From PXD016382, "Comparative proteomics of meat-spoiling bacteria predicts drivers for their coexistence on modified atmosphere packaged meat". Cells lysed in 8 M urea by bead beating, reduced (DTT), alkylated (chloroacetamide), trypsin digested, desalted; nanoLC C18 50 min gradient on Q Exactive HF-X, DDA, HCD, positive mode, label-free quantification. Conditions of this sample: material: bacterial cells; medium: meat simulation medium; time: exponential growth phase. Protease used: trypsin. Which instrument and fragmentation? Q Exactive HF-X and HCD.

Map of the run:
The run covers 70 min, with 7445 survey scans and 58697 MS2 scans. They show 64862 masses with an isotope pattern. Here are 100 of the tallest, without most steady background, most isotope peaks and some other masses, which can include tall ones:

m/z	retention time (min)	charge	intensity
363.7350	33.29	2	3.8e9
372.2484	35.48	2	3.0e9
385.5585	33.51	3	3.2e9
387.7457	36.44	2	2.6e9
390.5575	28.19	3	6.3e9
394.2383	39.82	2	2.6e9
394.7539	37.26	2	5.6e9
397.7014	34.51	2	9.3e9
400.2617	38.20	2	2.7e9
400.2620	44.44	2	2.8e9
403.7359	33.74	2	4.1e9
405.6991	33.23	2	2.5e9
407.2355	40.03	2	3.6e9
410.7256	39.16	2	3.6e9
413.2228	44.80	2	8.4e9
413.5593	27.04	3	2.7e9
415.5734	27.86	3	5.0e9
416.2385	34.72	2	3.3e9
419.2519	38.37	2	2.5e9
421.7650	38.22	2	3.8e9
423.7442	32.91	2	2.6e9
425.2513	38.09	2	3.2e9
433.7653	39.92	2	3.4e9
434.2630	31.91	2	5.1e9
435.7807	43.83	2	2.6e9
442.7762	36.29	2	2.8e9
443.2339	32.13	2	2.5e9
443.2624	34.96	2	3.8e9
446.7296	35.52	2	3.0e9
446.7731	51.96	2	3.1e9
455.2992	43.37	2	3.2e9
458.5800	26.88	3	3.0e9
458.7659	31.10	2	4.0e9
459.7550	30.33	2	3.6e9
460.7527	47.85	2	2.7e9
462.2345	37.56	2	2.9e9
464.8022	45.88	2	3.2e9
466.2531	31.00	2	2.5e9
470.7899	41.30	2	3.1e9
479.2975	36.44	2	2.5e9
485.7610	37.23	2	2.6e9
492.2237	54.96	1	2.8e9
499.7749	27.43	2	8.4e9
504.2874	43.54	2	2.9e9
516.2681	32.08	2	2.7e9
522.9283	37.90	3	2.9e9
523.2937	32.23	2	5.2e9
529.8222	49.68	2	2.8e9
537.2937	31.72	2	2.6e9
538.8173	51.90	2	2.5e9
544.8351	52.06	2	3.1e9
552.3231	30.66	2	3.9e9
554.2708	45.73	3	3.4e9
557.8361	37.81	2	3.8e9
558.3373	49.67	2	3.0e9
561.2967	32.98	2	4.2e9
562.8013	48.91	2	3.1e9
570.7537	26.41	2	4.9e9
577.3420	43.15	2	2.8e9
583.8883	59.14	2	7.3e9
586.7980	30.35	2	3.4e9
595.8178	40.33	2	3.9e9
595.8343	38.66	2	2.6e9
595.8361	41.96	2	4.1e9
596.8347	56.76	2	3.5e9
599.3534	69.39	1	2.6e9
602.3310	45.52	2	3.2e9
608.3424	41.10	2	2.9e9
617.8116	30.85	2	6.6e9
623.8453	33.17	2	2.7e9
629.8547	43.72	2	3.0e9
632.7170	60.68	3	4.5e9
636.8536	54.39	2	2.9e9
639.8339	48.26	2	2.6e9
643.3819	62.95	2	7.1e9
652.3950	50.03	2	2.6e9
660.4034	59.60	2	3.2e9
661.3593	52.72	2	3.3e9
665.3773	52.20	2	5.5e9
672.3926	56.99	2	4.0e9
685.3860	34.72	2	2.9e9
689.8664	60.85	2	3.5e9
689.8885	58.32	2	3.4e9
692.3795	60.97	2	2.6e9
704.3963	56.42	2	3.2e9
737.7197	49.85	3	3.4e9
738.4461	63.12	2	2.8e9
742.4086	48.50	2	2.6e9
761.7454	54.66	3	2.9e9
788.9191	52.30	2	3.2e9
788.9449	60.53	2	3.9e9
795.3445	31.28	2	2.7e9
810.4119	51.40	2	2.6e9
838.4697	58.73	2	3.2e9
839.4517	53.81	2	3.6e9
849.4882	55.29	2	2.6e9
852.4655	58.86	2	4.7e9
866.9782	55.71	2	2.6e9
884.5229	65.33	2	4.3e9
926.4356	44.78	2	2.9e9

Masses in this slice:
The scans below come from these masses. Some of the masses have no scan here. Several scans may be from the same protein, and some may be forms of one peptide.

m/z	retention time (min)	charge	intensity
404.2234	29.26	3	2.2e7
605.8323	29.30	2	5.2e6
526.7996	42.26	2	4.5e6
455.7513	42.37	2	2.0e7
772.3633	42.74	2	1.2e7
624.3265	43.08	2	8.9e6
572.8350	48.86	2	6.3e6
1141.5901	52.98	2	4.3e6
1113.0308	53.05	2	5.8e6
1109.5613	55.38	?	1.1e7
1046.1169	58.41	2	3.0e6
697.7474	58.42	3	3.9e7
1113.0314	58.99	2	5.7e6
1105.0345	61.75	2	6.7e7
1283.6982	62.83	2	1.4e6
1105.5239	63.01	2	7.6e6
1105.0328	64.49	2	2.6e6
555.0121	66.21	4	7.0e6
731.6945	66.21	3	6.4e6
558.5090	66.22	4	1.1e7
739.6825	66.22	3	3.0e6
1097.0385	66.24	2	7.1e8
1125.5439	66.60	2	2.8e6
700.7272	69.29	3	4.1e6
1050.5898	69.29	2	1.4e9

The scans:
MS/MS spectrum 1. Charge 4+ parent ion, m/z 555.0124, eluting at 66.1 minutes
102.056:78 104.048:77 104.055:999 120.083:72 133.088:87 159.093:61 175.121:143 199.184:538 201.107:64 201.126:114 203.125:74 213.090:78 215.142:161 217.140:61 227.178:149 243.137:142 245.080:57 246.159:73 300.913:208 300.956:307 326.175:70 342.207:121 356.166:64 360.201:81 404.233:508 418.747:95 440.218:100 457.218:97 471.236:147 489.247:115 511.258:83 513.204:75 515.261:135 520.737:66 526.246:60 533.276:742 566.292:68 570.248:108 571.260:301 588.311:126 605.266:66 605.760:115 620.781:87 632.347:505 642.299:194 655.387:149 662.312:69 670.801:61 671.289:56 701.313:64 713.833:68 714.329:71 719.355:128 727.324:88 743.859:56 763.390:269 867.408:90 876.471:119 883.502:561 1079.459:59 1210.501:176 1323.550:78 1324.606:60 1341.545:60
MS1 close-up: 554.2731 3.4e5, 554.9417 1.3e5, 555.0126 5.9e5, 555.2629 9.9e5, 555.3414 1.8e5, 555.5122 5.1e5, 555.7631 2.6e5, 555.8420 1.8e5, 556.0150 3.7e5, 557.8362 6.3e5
Top candidate: MPDLNASSVEAAMLMVEGTAR + an aluminium ion in place of three protons (+23.958 Da) (site open)
Confidence: 90%
Peak assignments: [(175.121, "y1"), (246.159, "y2"), (404.233, "y4"), (533.276, "y5"), (632.347, "y6"), (763.390, "y7"), (876.471, "y8"), (457.218, "b4"), (571.260, "b5"), (642.299, "b6"), (1210.501, "b12"), (1341.545, "b13"), (515.261, "y5-H2O"), (566.292, "y11-H2O++"), (1323.550, "b13-H2O"), (201.107, "a2"), (213.090, "int PD"), (326.175, "int PDL"), (440.218, "int PDLN"), (511.258, "int PDLNA"), (102.056, "E immonium"), (104.055, "M immonium")]

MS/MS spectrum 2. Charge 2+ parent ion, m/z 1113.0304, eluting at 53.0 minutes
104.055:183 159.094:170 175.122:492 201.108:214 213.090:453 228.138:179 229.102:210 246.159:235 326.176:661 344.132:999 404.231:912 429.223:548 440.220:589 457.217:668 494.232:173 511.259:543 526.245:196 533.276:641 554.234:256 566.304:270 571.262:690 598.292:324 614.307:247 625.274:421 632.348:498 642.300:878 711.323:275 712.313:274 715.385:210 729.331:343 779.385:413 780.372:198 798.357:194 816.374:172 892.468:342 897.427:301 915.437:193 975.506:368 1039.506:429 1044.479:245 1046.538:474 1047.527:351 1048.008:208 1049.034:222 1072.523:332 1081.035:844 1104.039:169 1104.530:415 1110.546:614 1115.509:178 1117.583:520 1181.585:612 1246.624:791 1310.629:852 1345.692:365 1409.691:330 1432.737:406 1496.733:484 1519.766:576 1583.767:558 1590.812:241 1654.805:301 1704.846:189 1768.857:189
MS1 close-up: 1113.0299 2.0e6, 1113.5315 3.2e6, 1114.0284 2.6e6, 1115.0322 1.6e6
Compared with scan 1, the neutral mass is about 8.03 Da heavier. The peaks in common include scan 1's b4, b5, b6, y1, y2, y4, y5 and y6.
Top candidate: MPDLNASSVEAAM[Oxidation]LM[Oxidation]VEGTAR
Confidence: 99%
Peak assignments: [(175.122, "y1"), (246.159, "y2"), (404.231, "y4"), (533.276, "y5"), (632.348, "y6"), (779.385, "y7"), (892.468, "y8"), (1039.506, "y9"), (1110.546, "y10"), (1181.585, "y11"), (1310.629, "y12"), (1409.691, "y13"), (1496.733, "y14"), (1583.767, "y15"), (1654.805, "y16"), (1768.857, "y17"), (229.102, "b2"), (344.132, "b3"), (457.217, "b4"), (571.262, "b5"), (642.300, "b6"), (729.331, "b7"), (816.374, "b8"), (915.437, "b9"), (1044.479, "b10"), (1115.509, "b11"), (715.385, "y7-CH4SO"), (975.506, "y9-CH4SO"), (1046.538, "y10-CH4SO"), (1117.583, "y11-CH4SO"), (1246.624, "y12-CH4SO"), (1345.692, "y13-CH4SO"), (1432.737, "y14-CH4SO"), (1519.766, "y15-CH4SO"), (1590.812, "y16-CH4SO"), (1704.846, "y17-CH4SO"), (554.234, "b5-NH3"), (625.274, "b6-NH3"), (711.323, "b7-H2O"), (712.313, "b7-NH3"), (798.357, "b8-H2O"), (897.427, "b9-H2O"), (201.108, "a2"), (429.223, "a4"), (614.307, "a6"), (1081.035, "precursor-CH4SO++"), (1104.039, "precursor-H2O++"), (1104.530, "precursor-NH3++"), (213.090, "int PD"), (228.138, "int LN"), (326.176, "int PDL"), (440.220, "int PDLN"), (511.259, "int PDLNA"), (598.292, "int PDLNAS"), (104.055, "M immonium")]

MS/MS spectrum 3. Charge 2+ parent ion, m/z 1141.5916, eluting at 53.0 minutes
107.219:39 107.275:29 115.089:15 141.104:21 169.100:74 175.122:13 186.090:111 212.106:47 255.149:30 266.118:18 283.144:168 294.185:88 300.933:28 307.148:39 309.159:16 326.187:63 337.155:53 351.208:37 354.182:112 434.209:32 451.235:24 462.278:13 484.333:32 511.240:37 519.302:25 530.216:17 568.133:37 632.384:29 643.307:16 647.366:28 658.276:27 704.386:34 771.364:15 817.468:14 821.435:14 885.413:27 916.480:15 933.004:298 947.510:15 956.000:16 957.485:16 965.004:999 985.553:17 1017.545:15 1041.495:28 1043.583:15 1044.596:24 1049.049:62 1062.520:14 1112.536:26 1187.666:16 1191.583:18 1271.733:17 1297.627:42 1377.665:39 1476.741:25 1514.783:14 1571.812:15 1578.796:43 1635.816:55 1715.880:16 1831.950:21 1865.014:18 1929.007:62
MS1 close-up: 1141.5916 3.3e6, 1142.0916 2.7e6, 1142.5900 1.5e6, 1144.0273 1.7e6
Top candidate: ANPAPPVGPALGQAGVNIM[Oxidation]GFC[Carbamidomethyl]K
Confidence: 99%
Peak assignments: [(307.148, "y2"), (511.240, "y4"), (658.276, "y5"), (771.364, "y6"), (885.413, "y7"), (1041.495, "y9"), (1112.536, "y10"), (1297.627, "y12"), (1578.796, "y15"), (1635.816, "y16"), (1831.950, "y18"), (916.480, "y18++"), (1929.007, "y19"), (965.004, "y19++"), (1049.049, "y21++"), (186.090, "b2"), (283.144, "b3"), (354.182, "b4"), (451.235, "b5"), (647.366, "b7"), (704.386, "b8"), (985.553, "b11"), (1571.812, "y16-CH4SO"), (933.004, "y19-CH4SO++"), (266.118, "b3-NH3"), (337.155, "b4-NH3"), (434.209, "b5-NH3"), (255.149, "a3"), (326.187, "a4"), (141.104, "int PA-CO"), (169.100, "int PA"), (212.106, "int NP"), (294.185, "int PPV"), (351.208, "int PPVG"), (462.278, "int PAPPV"), (519.302, "int PAPPVG")]

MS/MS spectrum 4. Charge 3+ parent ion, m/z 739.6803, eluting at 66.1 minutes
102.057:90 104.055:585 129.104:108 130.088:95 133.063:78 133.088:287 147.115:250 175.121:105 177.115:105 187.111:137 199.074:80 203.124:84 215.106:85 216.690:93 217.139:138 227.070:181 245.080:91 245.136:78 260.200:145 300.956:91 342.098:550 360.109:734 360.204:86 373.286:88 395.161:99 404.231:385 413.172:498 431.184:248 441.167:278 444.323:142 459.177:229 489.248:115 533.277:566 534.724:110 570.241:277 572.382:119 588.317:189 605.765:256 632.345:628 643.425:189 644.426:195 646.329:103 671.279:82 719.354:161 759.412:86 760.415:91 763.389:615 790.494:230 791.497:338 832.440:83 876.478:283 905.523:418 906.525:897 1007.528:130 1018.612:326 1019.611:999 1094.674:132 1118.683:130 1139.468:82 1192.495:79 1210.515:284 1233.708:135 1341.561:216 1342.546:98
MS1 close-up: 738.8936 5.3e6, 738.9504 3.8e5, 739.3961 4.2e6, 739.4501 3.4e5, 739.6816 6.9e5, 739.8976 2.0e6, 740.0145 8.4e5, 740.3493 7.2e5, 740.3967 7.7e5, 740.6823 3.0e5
Top candidate: MPDLNASSVEAAMLMVEGTAR with an aluminium ion in place of three protons (+23.958 Da); the site is not settled
Confidence: 40%
Peak assignments: [(175.121, "y1"), (404.231, "y4"), (533.277, "y5"), (632.345, "y6"), (763.389, "y7"), (876.478, "y8"), (1139.468, "b11"), (1210.515, "b12"), (1341.561, "b13"), (1192.495, "b12-H2O"), (102.057, "E immonium"), (104.055, "M immonium")]

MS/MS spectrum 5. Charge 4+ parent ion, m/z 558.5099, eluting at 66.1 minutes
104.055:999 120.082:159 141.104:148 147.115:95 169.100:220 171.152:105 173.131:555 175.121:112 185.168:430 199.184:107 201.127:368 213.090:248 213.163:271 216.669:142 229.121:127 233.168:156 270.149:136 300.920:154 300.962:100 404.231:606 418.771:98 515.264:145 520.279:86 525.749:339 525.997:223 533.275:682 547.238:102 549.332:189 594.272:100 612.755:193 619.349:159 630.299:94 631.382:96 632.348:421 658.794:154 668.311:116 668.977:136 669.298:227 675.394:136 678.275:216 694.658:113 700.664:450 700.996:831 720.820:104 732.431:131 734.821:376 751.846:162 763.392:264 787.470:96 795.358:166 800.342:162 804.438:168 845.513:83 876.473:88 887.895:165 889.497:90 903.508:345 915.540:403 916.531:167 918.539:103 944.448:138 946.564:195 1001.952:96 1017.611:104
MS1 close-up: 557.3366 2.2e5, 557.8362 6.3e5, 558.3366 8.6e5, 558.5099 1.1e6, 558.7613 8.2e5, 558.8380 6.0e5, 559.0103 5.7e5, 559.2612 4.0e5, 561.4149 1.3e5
Compared with scan 2, this peptide measures about 5.96 Da heavier. Recurring here: scan 2's y1, y4, y5 and y6.
Top candidate: MPDLNASSVEAAMLMVEGTAR plus a calcium ion in place of two protons (+37.947 Da), site not determined
Confidence: 90%
Peak assignments: [(175.121, "y1"), (404.231, "y4"), (533.275, "y5"), (632.348, "y6"), (763.392, "y7"), (876.473, "y8"), (658.794, "y12++"), (751.846, "y14++"), (795.358, "y15++"), (887.895, "y17++"), (944.448, "y18++"), (1001.952, "y19++"), (525.749, "y20++++"), (515.264, "y5-H2O"), (104.055, "M immonium"), (525.997, "y20++++ isotope")]

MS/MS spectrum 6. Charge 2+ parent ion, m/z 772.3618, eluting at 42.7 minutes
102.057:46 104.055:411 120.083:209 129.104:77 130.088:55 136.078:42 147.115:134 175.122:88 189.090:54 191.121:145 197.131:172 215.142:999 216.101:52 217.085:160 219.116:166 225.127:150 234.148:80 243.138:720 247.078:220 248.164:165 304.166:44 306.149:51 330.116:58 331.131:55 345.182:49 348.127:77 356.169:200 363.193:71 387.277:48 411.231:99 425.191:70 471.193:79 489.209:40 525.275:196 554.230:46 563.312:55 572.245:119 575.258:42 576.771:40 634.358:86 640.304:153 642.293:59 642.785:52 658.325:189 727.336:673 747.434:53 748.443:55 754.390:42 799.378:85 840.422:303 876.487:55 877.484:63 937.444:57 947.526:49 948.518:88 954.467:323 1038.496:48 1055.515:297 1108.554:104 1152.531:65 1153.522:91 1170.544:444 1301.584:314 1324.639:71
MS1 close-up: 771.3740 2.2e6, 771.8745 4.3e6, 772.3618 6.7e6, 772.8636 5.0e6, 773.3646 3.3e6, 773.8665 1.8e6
Top candidate: ELMDTNLSDNYTK
Confidence: 99%
Peak assignments: [(147.115, "y1"), (248.164, "y2"), (411.231, "y3"), (525.275, "y4"), (640.304, "y5"), (727.336, "y6"), (840.422, "y7"), (954.467, "y8"), (1055.515, "y9"), (1170.544, "y10"), (1301.584, "y11"), (243.138, "b2"), (489.209, "b4"), (129.104, "y1-H2O"), (130.088, "y1-NH3"), (937.444, "y8-NH3"), (1038.496, "y9-NH3"), (1152.531, "y10-H2O"), (1153.522, "y10-NH3"), (576.771, "y10-H2O++"), (642.293, "y11-H2O++"), (642.785, "y11-NH3++"), (225.127, "b2-H2O"), (356.169, "b3-H2O"), (471.193, "b4-H2O"), (572.245, "b5-H2O"), (799.378, "b7-H2O"), (102.057, "a1"), (215.142, "a2"), (189.090, "int DT-CO"), (216.101, "int TN"), (217.085, "int DT"), (247.078, "int MD"), (330.116, "int MDT-H2O"), (331.131, "int DTN"), (348.127, "int MDT"), (104.055, "M immonium"), (136.078, "Y immonium")]
Probably co-isolated: FASEC[Carbamidomethyl]AEIATVESK (2+), giving b2 219.116, y2 234.148, b3 306.149, y3 363.193, y5 563.312, y7 747.434

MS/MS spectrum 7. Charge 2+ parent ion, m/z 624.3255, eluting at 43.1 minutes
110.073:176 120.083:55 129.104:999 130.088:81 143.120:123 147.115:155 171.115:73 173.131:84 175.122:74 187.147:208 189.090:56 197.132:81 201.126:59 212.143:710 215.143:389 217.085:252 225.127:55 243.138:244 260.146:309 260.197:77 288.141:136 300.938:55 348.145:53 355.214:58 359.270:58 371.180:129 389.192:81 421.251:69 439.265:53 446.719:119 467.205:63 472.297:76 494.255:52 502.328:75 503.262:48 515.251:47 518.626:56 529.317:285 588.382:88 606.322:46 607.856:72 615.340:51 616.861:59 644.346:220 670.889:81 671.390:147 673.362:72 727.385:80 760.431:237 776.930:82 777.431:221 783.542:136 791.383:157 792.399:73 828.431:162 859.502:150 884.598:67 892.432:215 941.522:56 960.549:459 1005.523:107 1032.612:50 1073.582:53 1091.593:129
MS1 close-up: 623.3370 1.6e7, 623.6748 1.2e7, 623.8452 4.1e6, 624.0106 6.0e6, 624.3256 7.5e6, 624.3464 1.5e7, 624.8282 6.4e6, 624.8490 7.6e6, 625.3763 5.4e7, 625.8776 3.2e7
Top candidate: ELLTM[Oxidation]DGPSLR
Confidence: 99%
Peak assignments: [(175.122, "y1"), (472.297, "y4"), (529.317, "y5"), (644.346, "y6"), (791.383, "y7"), (892.432, "y8"), (446.719, "y8++"), (1005.523, "y9"), (503.262, "y9++"), (243.138, "b2"), (727.385, "y7-CH4SO"), (828.431, "y8-CH4SO"), (941.522, "y9-CH4SO"), (494.255, "y9-H2O++"), (225.127, "b2-H2O"), (439.265, "b4-H2O"), (215.143, "a2")]

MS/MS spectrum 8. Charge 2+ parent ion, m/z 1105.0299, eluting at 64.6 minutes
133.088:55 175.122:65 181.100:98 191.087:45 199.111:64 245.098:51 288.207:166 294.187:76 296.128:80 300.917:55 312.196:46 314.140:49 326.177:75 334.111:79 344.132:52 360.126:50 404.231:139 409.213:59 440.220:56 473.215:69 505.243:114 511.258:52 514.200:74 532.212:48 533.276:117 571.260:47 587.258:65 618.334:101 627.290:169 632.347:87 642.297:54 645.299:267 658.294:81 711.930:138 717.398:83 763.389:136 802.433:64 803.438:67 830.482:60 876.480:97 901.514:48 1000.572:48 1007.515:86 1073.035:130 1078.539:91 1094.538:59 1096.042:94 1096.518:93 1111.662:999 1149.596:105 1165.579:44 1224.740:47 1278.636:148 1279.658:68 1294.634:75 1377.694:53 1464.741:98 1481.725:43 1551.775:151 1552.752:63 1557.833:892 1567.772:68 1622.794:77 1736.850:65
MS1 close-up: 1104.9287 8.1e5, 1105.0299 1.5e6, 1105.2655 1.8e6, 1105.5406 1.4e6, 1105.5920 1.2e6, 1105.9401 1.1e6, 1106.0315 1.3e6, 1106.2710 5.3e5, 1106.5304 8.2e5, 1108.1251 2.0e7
Against scan 2, the neutral mass is about 16.00 Da lighter. Recurring here: scan 2's y1, y4, y5 and y6. Shifted by that mass: scan 2's y7 to 763.389, y8 to 876.480.
Top candidate: M[Oxidation]PDLNASSVEAAMLMVEGTAR
Confidence: 99%
Peak assignments: [(175.122, "y1"), (404.231, "y4"), (533.276, "y5"), (632.347, "y6"), (763.389, "y7"), (876.480, "y8"), (1007.515, "y9"), (1078.539, "y10"), (1149.596, "y11"), (1278.636, "y12"), (1377.694, "y13"), (1464.741, "y14"), (1551.775, "y15"), (1622.794, "y16"), (1736.850, "y17"), (245.098, "b2"), (360.126, "b3"), (473.215, "b4"), (587.258, "b5"), (658.294, "b6"), (181.100, "b2-CH4SO"), (296.128, "b3-CH4SO"), (409.213, "b4-CH4SO"), (1073.035, "precursor-CH4SO++"), (1096.042, "precursor-H2O++"), (1096.518, "precursor-NH3++"), (326.177, "int PDL"), (440.220, "int PDLN"), (511.258, "int PDLNA")]

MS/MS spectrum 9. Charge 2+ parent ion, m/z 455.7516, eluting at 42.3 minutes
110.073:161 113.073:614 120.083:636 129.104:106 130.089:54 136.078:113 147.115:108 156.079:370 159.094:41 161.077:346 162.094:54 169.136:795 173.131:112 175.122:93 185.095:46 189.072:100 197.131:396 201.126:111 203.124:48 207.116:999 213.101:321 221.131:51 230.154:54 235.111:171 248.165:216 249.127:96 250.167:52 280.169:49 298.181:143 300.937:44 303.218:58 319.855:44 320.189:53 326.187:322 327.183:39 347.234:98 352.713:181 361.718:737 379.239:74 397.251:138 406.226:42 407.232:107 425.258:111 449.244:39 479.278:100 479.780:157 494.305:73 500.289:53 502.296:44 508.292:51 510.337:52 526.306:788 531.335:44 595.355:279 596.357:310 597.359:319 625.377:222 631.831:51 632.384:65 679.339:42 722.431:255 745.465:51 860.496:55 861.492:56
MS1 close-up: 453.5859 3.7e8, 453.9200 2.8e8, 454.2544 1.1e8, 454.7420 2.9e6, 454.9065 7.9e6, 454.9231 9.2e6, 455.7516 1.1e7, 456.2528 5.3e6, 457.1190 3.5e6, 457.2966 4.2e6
Top candidate: GMPVTVIGH
Confidence: 99%
Peak assignments: [(156.079, "y1"), (213.101, "y2"), (326.187, "y3"), (425.258, "y4"), (526.306, "y5"), (625.377, "y6"), (722.431, "y7"), (361.718, "y7++"), (189.072, "b2"), (508.292, "y5-H2O"), (352.713, "y7-H2O++"), (161.077, "a2"), (280.169, "int PVT-H2O"), (298.181, "int PVT"), (397.251, "int PVTV"), (510.337, "int PVTVI"), (110.073, "H immonium")]

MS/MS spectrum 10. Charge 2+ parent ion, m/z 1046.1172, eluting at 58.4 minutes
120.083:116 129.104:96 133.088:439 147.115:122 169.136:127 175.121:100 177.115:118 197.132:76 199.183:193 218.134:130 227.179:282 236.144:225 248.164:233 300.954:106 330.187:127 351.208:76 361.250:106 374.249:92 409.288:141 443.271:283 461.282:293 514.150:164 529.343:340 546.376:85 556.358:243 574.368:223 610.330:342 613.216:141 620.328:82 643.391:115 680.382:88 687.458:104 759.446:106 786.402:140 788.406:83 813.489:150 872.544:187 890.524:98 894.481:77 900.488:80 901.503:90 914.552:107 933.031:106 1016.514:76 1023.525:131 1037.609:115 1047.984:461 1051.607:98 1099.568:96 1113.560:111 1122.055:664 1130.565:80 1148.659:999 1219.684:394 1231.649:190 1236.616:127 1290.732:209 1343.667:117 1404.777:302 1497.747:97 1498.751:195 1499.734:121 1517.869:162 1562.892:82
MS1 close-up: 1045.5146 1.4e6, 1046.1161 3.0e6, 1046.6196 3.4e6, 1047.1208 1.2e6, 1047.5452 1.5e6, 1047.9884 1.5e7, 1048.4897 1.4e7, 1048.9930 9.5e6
Top candidate: LIFSLLNAAPHTGLNPALTK
Confidence: 99%
Peak assignments: [(147.115, "y1"), (248.164, "y2"), (361.250, "y3"), (529.343, "y5"), (643.391, "y6"), (813.489, "y8"), (914.552, "y9"), (1051.607, "y10"), (1148.659, "y11"), (1290.732, "y13"), (1404.777, "y14"), (1517.869, "y15"), (933.031, "y18++"), (227.179, "b2"), (374.249, "b3"), (461.282, "b4"), (574.368, "b5"), (687.458, "b6"), (872.544, "b8"), (1562.892, "b15"), (129.104, "y1-H2O"), (443.271, "b4-H2O"), (556.358, "b5-H2O"), (199.183, "a2"), (546.376, "a5"), (1037.609, "precursor-NH3++"), (620.328, "int PHTGLN"), (120.083, "F immonium")]

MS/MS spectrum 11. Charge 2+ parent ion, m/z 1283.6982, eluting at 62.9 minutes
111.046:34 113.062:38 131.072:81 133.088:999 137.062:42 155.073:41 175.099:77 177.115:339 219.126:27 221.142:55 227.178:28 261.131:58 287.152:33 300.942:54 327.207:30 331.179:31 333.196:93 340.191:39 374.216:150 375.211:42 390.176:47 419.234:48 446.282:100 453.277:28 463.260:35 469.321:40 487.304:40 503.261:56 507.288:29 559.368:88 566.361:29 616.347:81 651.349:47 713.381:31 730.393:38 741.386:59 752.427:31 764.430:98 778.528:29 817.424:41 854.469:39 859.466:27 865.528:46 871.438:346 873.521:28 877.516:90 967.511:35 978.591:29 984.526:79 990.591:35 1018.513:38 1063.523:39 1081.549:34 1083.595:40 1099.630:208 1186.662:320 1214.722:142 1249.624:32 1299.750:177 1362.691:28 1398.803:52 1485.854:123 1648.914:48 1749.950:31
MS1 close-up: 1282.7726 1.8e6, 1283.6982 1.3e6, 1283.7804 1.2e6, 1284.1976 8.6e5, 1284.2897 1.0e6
Top candidate: ILM[Oxidation]LENSTYSVISPESGAVILWK
Confidence: 99%
Peak assignments: [(333.196, "y2"), (446.282, "y3"), (559.368, "y4"), (1099.630, "y10"), (1186.662, "y11"), (1299.750, "y12"), (1485.854, "y14"), (1648.914, "y15"), (1749.950, "y16"), (227.178, "b2"), (374.216, "b3"), (487.304, "b4"), (616.347, "b5"), (730.393, "b6"), (817.424, "b7"), (1081.549, "b9"), (967.511, "y18-NH3++"), (854.469, "b8-CH4SO"), (1063.523, "b9-H2O"), (1249.624, "b11-H2O"), (390.176, "int M[Oxidation]LE"), (463.260, "int YSVI"), (503.261, "int LM[Oxidation]LE")]

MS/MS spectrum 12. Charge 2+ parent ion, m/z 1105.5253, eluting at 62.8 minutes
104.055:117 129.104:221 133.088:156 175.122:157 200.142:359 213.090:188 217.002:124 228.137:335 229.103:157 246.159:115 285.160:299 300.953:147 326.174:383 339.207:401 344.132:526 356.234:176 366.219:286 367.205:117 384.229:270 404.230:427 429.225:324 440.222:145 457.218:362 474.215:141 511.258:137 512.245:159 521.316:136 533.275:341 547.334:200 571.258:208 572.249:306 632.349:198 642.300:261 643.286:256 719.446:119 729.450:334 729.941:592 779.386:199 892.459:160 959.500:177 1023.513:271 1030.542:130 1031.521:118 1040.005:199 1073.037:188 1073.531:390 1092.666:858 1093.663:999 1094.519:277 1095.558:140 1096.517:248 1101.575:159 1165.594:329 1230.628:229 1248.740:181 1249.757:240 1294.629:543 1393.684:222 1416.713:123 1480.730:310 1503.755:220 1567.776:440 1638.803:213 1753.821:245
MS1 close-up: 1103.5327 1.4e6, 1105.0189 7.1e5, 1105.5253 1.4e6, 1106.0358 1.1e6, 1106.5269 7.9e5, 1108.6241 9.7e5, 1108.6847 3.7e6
Compared with scan 8, the neutral mass is about 0.99 Da heavier. The peaks in common include scan 8's y1, y4, y5 and y6.
Top candidate: MPDLN[Deamidated]ASSVEAAMLM[Oxidation]VEGTAR
Confidence: 98%
Peak assignments: [(175.122, "y1"), (246.159, "y2"), (404.230, "y4"), (533.275, "y5"), (632.349, "y6"), (779.386, "y7"), (892.459, "y8"), (1023.513, "y9"), (1165.594, "y11"), (1294.629, "y12"), (1393.684, "y13"), (1480.730, "y14"), (1567.776, "y15"), (1638.803, "y16"), (1753.821, "y17"), (1040.005, "y20++"), (229.103, "b2"), (344.132, "b3"), (457.218, "b4"), (572.249, "b5"), (643.286, "b6"), (1030.542, "y10-CH4SO"), (1230.628, "y12-CH4SO"), (429.225, "a4"), (1073.531, "precursor-CH4SO++"), (1096.517, "precursor-H2O++"), (326.174, "int PDL"), (512.245, "int PDLN[Deamidated]A"), (104.055, "M immonium")]

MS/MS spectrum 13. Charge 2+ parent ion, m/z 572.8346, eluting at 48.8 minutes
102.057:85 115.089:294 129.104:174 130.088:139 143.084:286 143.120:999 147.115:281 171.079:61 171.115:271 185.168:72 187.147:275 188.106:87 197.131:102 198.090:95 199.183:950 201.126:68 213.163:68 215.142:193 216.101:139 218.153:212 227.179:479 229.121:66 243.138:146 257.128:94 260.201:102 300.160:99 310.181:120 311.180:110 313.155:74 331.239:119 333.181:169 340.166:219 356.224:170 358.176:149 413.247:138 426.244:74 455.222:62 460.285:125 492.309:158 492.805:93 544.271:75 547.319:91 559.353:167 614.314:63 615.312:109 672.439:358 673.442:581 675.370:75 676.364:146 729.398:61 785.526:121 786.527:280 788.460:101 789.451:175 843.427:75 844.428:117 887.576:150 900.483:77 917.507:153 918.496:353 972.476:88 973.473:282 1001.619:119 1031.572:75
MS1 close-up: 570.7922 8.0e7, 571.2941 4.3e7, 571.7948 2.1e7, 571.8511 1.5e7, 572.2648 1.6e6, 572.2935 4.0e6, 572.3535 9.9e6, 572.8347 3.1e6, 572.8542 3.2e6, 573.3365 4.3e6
Top candidate: LLERMGANIK
Confidence: 65%
Peak assignments: [(147.115, "y1"), (260.201, "y2"), (789.451, "y7"), (918.496, "y8"), (227.179, "b2"), (356.224, "b3"), (129.104, "y1-H2O"), (130.088, "y1-NH3"), (900.483, "y8-H2O"), (199.183, "a2"), (102.057, "E immonium")]
Probably co-isolated: AANTILVEAIK (2+), giving b2 143.084, b3 257.128, y3 331.239, b4 358.176, y4 460.285, y5 559.353, y6 672.439, y7 785.526

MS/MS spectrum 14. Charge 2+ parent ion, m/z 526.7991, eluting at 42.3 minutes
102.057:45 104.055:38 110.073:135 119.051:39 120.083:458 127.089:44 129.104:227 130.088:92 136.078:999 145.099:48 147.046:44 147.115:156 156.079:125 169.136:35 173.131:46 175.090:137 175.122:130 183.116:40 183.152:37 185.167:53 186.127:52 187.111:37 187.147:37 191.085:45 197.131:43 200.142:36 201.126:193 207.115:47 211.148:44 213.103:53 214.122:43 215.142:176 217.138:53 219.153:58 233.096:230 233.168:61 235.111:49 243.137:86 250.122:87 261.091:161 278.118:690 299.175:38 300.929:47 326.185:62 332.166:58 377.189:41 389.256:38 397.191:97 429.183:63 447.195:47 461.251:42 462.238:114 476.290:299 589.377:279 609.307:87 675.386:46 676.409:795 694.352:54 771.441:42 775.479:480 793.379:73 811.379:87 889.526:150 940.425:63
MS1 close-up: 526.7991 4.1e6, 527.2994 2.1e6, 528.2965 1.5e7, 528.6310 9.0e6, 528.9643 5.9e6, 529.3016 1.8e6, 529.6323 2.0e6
Top candidate: YNVSISTIR
Confidence: 99%
Peak assignments: [(175.122, "y1"), (389.256, "y3"), (476.290, "y4"), (589.377, "y5"), (676.409, "y6"), (775.479, "y7"), (889.526, "y8"), (278.118, "b2"), (377.189, "b3"), (261.091, "b2-NH3"), (447.195, "b4-NH3"), (250.122, "a2"), (173.131, "int SI-CO"), (183.116, "int SI-H2O"), (186.127, "int NV-CO"), (187.111, "int VS"), (187.147, "int TI-CO"), (197.131, "int TI-H2O"), (201.126, "int SI"), (214.122, "int NV"), (215.142, "int TI"), (136.078, "Y immonium")]

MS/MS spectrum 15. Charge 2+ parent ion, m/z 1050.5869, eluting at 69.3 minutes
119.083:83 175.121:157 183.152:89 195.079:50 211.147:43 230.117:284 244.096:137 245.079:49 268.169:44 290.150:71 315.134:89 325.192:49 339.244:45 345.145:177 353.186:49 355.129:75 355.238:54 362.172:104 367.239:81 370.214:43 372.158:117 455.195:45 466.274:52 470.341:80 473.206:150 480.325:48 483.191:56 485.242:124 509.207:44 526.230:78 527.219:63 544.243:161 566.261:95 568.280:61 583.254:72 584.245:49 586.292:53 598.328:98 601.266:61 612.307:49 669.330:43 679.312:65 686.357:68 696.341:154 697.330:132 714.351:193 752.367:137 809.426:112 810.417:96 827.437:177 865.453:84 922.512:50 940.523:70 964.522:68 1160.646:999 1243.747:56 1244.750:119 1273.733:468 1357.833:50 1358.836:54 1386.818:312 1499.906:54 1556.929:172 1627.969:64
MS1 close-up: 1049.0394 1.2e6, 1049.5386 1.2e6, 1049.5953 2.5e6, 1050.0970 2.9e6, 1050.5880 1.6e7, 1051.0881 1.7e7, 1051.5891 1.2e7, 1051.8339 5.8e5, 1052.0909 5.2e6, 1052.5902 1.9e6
Top candidate: TQDQAGLIIPVVISVFEDR
Confidence: 99%
Peak assignments: [(175.121, "y1"), (290.150, "y2"), (566.261, "y4"), (752.367, "y6"), (865.453, "y7"), (964.522, "y8"), (1160.646, "y10"), (1273.733, "y11"), (1386.818, "y12"), (1499.906, "y13"), (1556.929, "y14"), (1627.969, "y15"), (230.117, "b2"), (345.145, "b3"), (473.206, "b4"), (544.243, "b5"), (601.266, "b6"), (714.351, "b7"), (827.437, "b8"), (940.523, "b9"), (455.195, "b4-H2O"), (526.230, "b5-H2O"), (527.219, "b5-NH3"), (583.254, "b6-H2O"), (696.341, "b7-H2O"), (697.330, "b7-NH3"), (809.426, "b8-H2O"), (810.417, "b8-NH3"), (922.512, "b9-H2O"), (686.357, "a7"), (183.152, "int IP-CO"), (211.147, "int IP"), (244.096, "int QD"), (245.079, "int ED"), (315.134, "int DQA"), (355.238, "int AGLI"), (370.214, "int QAGL"), (372.158, "int QDQ")]

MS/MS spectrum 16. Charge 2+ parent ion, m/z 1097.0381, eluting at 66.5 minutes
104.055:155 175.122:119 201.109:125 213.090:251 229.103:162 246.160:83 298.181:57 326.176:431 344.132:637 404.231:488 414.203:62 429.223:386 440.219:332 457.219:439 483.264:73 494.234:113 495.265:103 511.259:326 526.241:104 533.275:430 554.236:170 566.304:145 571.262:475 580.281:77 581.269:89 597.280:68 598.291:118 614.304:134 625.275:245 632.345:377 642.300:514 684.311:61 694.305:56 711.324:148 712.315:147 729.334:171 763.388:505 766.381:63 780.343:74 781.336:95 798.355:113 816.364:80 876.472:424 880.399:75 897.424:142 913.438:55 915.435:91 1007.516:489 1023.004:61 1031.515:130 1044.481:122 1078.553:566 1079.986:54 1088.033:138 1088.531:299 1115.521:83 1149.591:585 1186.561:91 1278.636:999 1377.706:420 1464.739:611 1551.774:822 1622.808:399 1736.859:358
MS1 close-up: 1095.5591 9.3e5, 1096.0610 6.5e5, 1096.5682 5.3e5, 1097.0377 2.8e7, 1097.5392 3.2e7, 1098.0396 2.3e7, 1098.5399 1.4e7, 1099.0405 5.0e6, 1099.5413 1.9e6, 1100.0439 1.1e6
Relative to scan 8, the neutral mass is about 15.98 Da lighter. Shared peaks include that scan's y10, y11, y12, y13, y14, y15, y16 and y17. Moved by the same mass: scan 8's b5 to 571.262, b6 to 642.300.
Top candidate: MPDLNASSVEAAMLMVEGTAR
Confidence: 99%
Peak assignments: [(175.122, "y1"), (246.160, "y2"), (404.231, "y4"), (533.275, "y5"), (632.345, "y6"), (763.388, "y7"), (876.472, "y8"), (1007.516, "y9"), (1078.553, "y10"), (1149.591, "y11"), (1278.636, "y12"), (1377.706, "y13"), (1464.739, "y14"), (1551.774, "y15"), (1622.808, "y16"), (1736.859, "y17"), (1031.515, "y20++"), (229.103, "b2"), (344.132, "b3"), (457.219, "b4"), (571.262, "b5"), (642.300, "b6"), (729.334, "b7"), (816.364, "b8"), (915.435, "b9"), (1044.481, "b10"), (1115.521, "b11"), (1186.561, "b12"), (1023.004, "y20-NH3++"), (554.236, "b5-NH3"), (625.275, "b6-NH3"), (711.324, "b7-H2O"), (798.355, "b8-H2O"), (897.424, "b9-H2O"), (201.109, "a2"), (429.223, "a4"), (614.304, "a6"), (1088.033, "precursor-H2O++"), (1088.531, "precursor-NH3++"), (213.090, "int PD"), (326.176, "int PDL"), (414.203, "int DLNA"), (440.219, "int PDLN"), (511.259, "int PDLNA"), (598.291, "int PDLNAS"), (104.055, "M immonium")]

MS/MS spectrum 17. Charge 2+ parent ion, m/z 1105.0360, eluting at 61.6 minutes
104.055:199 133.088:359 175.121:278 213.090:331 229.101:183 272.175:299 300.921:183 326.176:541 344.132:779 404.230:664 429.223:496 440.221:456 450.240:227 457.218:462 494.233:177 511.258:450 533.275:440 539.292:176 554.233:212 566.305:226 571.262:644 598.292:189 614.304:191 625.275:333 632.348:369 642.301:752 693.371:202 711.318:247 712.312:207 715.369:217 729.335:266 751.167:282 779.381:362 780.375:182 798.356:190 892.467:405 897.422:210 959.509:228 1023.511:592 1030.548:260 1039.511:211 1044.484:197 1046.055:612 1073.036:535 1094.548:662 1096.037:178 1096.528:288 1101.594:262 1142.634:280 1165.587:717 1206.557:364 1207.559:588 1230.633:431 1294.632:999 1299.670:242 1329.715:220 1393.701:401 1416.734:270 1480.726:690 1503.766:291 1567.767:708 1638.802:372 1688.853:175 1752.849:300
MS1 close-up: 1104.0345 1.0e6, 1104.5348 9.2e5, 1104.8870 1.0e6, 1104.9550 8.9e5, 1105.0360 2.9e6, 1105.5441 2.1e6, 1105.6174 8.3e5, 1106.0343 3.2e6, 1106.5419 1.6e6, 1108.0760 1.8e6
The same precursor as scan 8, but 3 min earlier. A modification may sit on another residue here, which would move the fragments between the two sites. Recurring here: that scan's y1, y4, y5 and y6.
Top candidate: MPDLNASSVEAAMLM[Oxidation]VEGTAR
Confidence: 99%
Peak assignments: [(175.121, "y1"), (404.230, "y4"), (533.275, "y5"), (632.348, "y6"), (779.381, "y7"), (892.467, "y8"), (1023.511, "y9"), (1094.548, "y10"), (1165.587, "y11"), (1294.632, "y12"), (1393.701, "y13"), (1480.726, "y14"), (1567.767, "y15"), (1638.802, "y16"), (1752.849, "y17"), (1039.511, "y20++"), (229.101, "b2"), (344.132, "b3"), (457.218, "b4"), (571.262, "b5"), (642.301, "b6"), (729.335, "b7"), (1044.484, "b10"), (959.509, "y9-CH4SO"), (1030.548, "y10-CH4SO"), (1101.594, "y11-CH4SO"), (1230.633, "y12-CH4SO"), (1416.734, "y14-CH4SO"), (1503.766, "y15-CH4SO"), (1688.853, "y17-CH4SO"), (554.233, "b5-NH3"), (625.275, "b6-NH3"), (711.318, "b7-H2O"), (712.312, "b7-NH3"), (798.356, "b8-H2O"), (897.422, "b9-H2O"), (429.223, "a4"), (614.304, "a6"), (1073.036, "precursor-CH4SO++"), (1096.037, "precursor-H2O++"), (1096.528, "precursor-NH3++"), (213.090, "int PD"), (326.176, "int PDL"), (440.221, "int PDLN"), (511.258, "int PDLNA"), (598.292, "int PDLNAS"), (104.055, "M immonium")]

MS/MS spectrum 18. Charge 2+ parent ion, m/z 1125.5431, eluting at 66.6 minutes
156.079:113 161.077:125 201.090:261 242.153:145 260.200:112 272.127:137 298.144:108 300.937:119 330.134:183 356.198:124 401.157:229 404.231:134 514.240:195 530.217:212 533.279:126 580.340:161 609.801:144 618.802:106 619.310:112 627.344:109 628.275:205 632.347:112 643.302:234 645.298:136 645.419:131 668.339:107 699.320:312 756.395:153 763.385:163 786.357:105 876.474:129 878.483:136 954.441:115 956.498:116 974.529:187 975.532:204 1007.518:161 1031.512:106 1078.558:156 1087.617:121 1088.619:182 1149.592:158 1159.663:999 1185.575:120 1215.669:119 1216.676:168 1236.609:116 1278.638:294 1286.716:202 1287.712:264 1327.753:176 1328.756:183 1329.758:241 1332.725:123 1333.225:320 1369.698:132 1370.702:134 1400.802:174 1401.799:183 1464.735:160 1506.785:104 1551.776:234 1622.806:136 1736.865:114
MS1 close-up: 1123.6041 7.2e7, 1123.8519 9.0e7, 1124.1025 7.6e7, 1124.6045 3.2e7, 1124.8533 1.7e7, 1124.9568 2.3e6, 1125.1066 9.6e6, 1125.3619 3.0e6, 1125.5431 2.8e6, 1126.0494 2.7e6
Against scan 16, the neutral mass is about 57.01 Da heavier. Recurring here: scan 16's y10, y11, y12, y14, y15, y16, y17 and y20++. Moved by the same mass: scan 16's b4 to 514.240, b6 to 699.320, b7 to 786.357.
Top candidate: [Carbamidomethyl]-MPDLNASSVEAAMLMVEGTAR
Confidence: 90%
Peak assignments: [(404.231, "y4"), (533.279, "y5"), (632.347, "y6"), (763.385, "y7"), (876.474, "y8"), (1007.518, "y9"), (1078.558, "y10"), (1149.592, "y11"), (1278.638, "y12"), (1464.735, "y14"), (1551.776, "y15"), (1622.806, "y16"), (1736.865, "y17"), (1031.512, "y20++"), (401.157, "b3"), (514.240, "b4"), (699.320, "b6"), (786.357, "b7"), (954.441, "b9-H2O"), (161.077, "a1"), (272.127, "int EAA")]

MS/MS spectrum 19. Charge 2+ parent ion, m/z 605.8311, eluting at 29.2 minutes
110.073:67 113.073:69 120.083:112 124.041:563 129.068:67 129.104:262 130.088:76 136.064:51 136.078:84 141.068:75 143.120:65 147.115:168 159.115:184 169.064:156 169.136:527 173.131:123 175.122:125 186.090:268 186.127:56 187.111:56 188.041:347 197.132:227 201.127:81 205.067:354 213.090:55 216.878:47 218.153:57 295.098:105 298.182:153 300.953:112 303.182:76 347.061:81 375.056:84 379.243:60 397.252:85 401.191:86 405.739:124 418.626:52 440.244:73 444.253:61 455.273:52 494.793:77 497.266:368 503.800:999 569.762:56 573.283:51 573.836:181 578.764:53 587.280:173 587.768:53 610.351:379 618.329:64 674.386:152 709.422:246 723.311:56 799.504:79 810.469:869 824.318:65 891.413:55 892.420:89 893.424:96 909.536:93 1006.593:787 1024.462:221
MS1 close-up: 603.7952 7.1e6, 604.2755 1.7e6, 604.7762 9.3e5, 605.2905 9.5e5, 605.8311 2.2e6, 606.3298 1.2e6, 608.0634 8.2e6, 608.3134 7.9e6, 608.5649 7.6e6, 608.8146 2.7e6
Top candidate: GM[Oxidation]PVTVIGHQR
Confidence: 99%
Peak assignments: [(175.122, "y1"), (303.182, "y2"), (440.244, "y3"), (497.266, "y4"), (610.351, "y5"), (709.422, "y6"), (810.469, "y7"), (405.739, "y7++"), (909.536, "y8"), (455.273, "y8++"), (1006.593, "y9"), (503.800, "y9++"), (205.067, "b2"), (401.191, "b4"), (494.793, "y9-H2O++"), (141.068, "b2-CH4SO"), (169.136, "int PV-CO"), (173.131, "int VT-CO"), (197.132, "int PV"), (201.127, "int VT"), (298.182, "int PVT"), (397.252, "int PVTV"), (110.073, "H immonium")]

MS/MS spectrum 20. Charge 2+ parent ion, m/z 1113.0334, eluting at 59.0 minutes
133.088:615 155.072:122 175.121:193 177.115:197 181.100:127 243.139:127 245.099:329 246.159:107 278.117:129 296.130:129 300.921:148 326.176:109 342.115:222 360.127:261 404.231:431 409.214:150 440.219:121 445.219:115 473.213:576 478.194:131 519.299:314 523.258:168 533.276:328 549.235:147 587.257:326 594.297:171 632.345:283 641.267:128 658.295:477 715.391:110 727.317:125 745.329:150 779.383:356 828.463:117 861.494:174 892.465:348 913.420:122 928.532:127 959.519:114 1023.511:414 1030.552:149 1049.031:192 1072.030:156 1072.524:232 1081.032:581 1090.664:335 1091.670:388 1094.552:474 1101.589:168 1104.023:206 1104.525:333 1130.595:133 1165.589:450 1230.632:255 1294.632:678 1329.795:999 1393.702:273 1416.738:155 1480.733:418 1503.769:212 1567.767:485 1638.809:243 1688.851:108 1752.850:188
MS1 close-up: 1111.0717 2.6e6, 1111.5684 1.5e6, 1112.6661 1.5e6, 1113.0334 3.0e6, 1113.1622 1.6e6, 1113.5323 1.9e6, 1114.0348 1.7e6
Same precursor as scan 2, but 6 min later. A modification may sit on another residue here, which would move the fragments between the two sites. The peaks in common include scan 2's y1, y2, y4, y5, y6, y7 and y8.
Top candidate: M[Oxidation]PDLNASSVEAAMLM[Oxidation]VEGTAR
Confidence: 99%
Peak assignments: [(175.121, "y1"), (246.159, "y2"), (404.231, "y4"), (533.276, "y5"), (632.345, "y6"), (779.383, "y7"), (892.465, "y8"), (1023.511, "y9"), (1094.552, "y10"), (1165.589, "y11"), (1294.632, "y12"), (1393.702, "y13"), (1480.733, "y14"), (1567.767, "y15"), (1638.809, "y16"), (1752.850, "y17"), (245.099, "b2"), (360.127, "b3"), (473.213, "b4"), (587.257, "b5"), (658.295, "b6"), (745.329, "b7"), (1030.552, "y10-CH4SO"), (1101.589, "y11-CH4SO"), (1230.632, "y12-CH4SO"), (1416.738, "y14-CH4SO"), (1503.769, "y15-CH4SO"), (1688.851, "y17-CH4SO"), (181.100, "b2-CH4SO"), (296.130, "b3-CH4SO"), (342.115, "b3-H2O"), (409.214, "b4-CH4SO"), (523.258, "b5-CH4SO"), (594.297, "b6-CH4SO"), (641.267, "b6-NH3"), (727.317, "b7-H2O"), (913.420, "b9-H2O"), (445.219, "a4"), (1081.032, "precursor-CH4SO++"), (1104.023, "precursor-H2O++"), (1104.525, "precursor-NH3++"), (326.176, "int PDL"), (440.219, "int PDLN")]

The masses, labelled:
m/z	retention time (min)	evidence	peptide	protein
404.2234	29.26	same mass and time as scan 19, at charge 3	GM[Oxidation]PVTVIGHQR	accA
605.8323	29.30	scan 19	GM[Oxidation]PVTVIGHQR	accA
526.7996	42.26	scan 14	YNVSISTIR	Uncharacterized protein (A0A1D2JQY4)
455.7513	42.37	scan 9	GMPVTVIGH	accA
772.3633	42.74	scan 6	ELMDTNLSDNYTK	treR
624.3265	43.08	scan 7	ELLTM[Oxidation]DGPSLR	accA
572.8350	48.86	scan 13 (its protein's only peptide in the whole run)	LLERMGANIK (uncertain)	aroA, if the peptide is right (rests on one peptide)
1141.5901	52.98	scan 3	ANPAPPVGPALGQAGVNIM[Oxidation]GFC[Carbamidomethyl]K	rplK
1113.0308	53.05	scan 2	MPDLNASSVEAAM[Oxidation]LM[Oxidation]VEGTAR	rplK
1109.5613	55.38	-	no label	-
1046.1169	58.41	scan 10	LIFSLLNAAPHTGLNPALTK	Uncharacterized protein (A0A1D2JQY4)
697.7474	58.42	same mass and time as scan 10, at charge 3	LIFSLLNAAPHTGLNPALTK	Uncharacterized protein (A0A1D2JQY4)
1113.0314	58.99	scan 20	M[Oxidation]PDLNASSVEAAMLM[Oxidation]VEGTAR	rplK
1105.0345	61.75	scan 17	MPDLNASSVEAAMLM[Oxidation]VEGTAR	rplK
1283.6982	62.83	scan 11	ILM[Oxidation]LENSTYSVISPESGAVILWK	accA
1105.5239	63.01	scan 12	MPDLN[Deamidated]ASSVEAAMLM[Oxidation]VEGTAR	rplK
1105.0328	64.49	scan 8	M[Oxidation]PDLNASSVEAAMLMVEGTAR	rplK
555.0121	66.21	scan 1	MPDLNASSVEAAMLMVEGTAR + an aluminium ion in place of three protons (+23.958 Da) (site open)	rplK
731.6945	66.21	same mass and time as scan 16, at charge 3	MPDLNASSVEAAMLMVEGTAR	rplK
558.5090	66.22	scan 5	MPDLNASSVEAAMLMVEGTAR with a calcium ion in place of two protons (+37.947 Da) (unlocalised)	rplK
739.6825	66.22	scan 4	MPDLNASSVEAAMLMVEGTAR with an aluminium ion in place of three protons (+23.958 Da) (unlocalised) (only a guess)	rplK, if the peptide is right
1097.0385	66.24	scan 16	MPDLNASSVEAAMLMVEGTAR	rplK
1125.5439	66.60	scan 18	[Carbamidomethyl]-MPDLNASSVEAAMLMVEGTAR	rplK
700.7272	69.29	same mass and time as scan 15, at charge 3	TQDQAGLIIPVVISVFEDR	rplK
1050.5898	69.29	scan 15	TQDQAGLIIPVVISVFEDR	rplK

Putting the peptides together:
- Scans 1, 2, 3, 5, 8, 12, 15, 16, 17, 18 and 20: 3 peptides of Large ribosomal subunit protein uL11 (rplK, A0A1D2L494). These scans cover residues 18-40, 46-64 and 113-133 of its 141 residues. Scan 4 may belong here too.
- Scans 7, 9, 11 and 19: 4 peptides of Acetyl-coenzyme A carboxylase carboxyl transferase subunit alpha (accA, A0A1D2LE85). These scans cover residues 106-116, 213-235 and 292-302 of its 318 residues.
- Scans 10 and 14: 2 peptides of Uncharacterized protein (BTBSAS_30036, A0A1D2JQY4). These scans cover residues 174-193 and 302-310 of its 328 residues.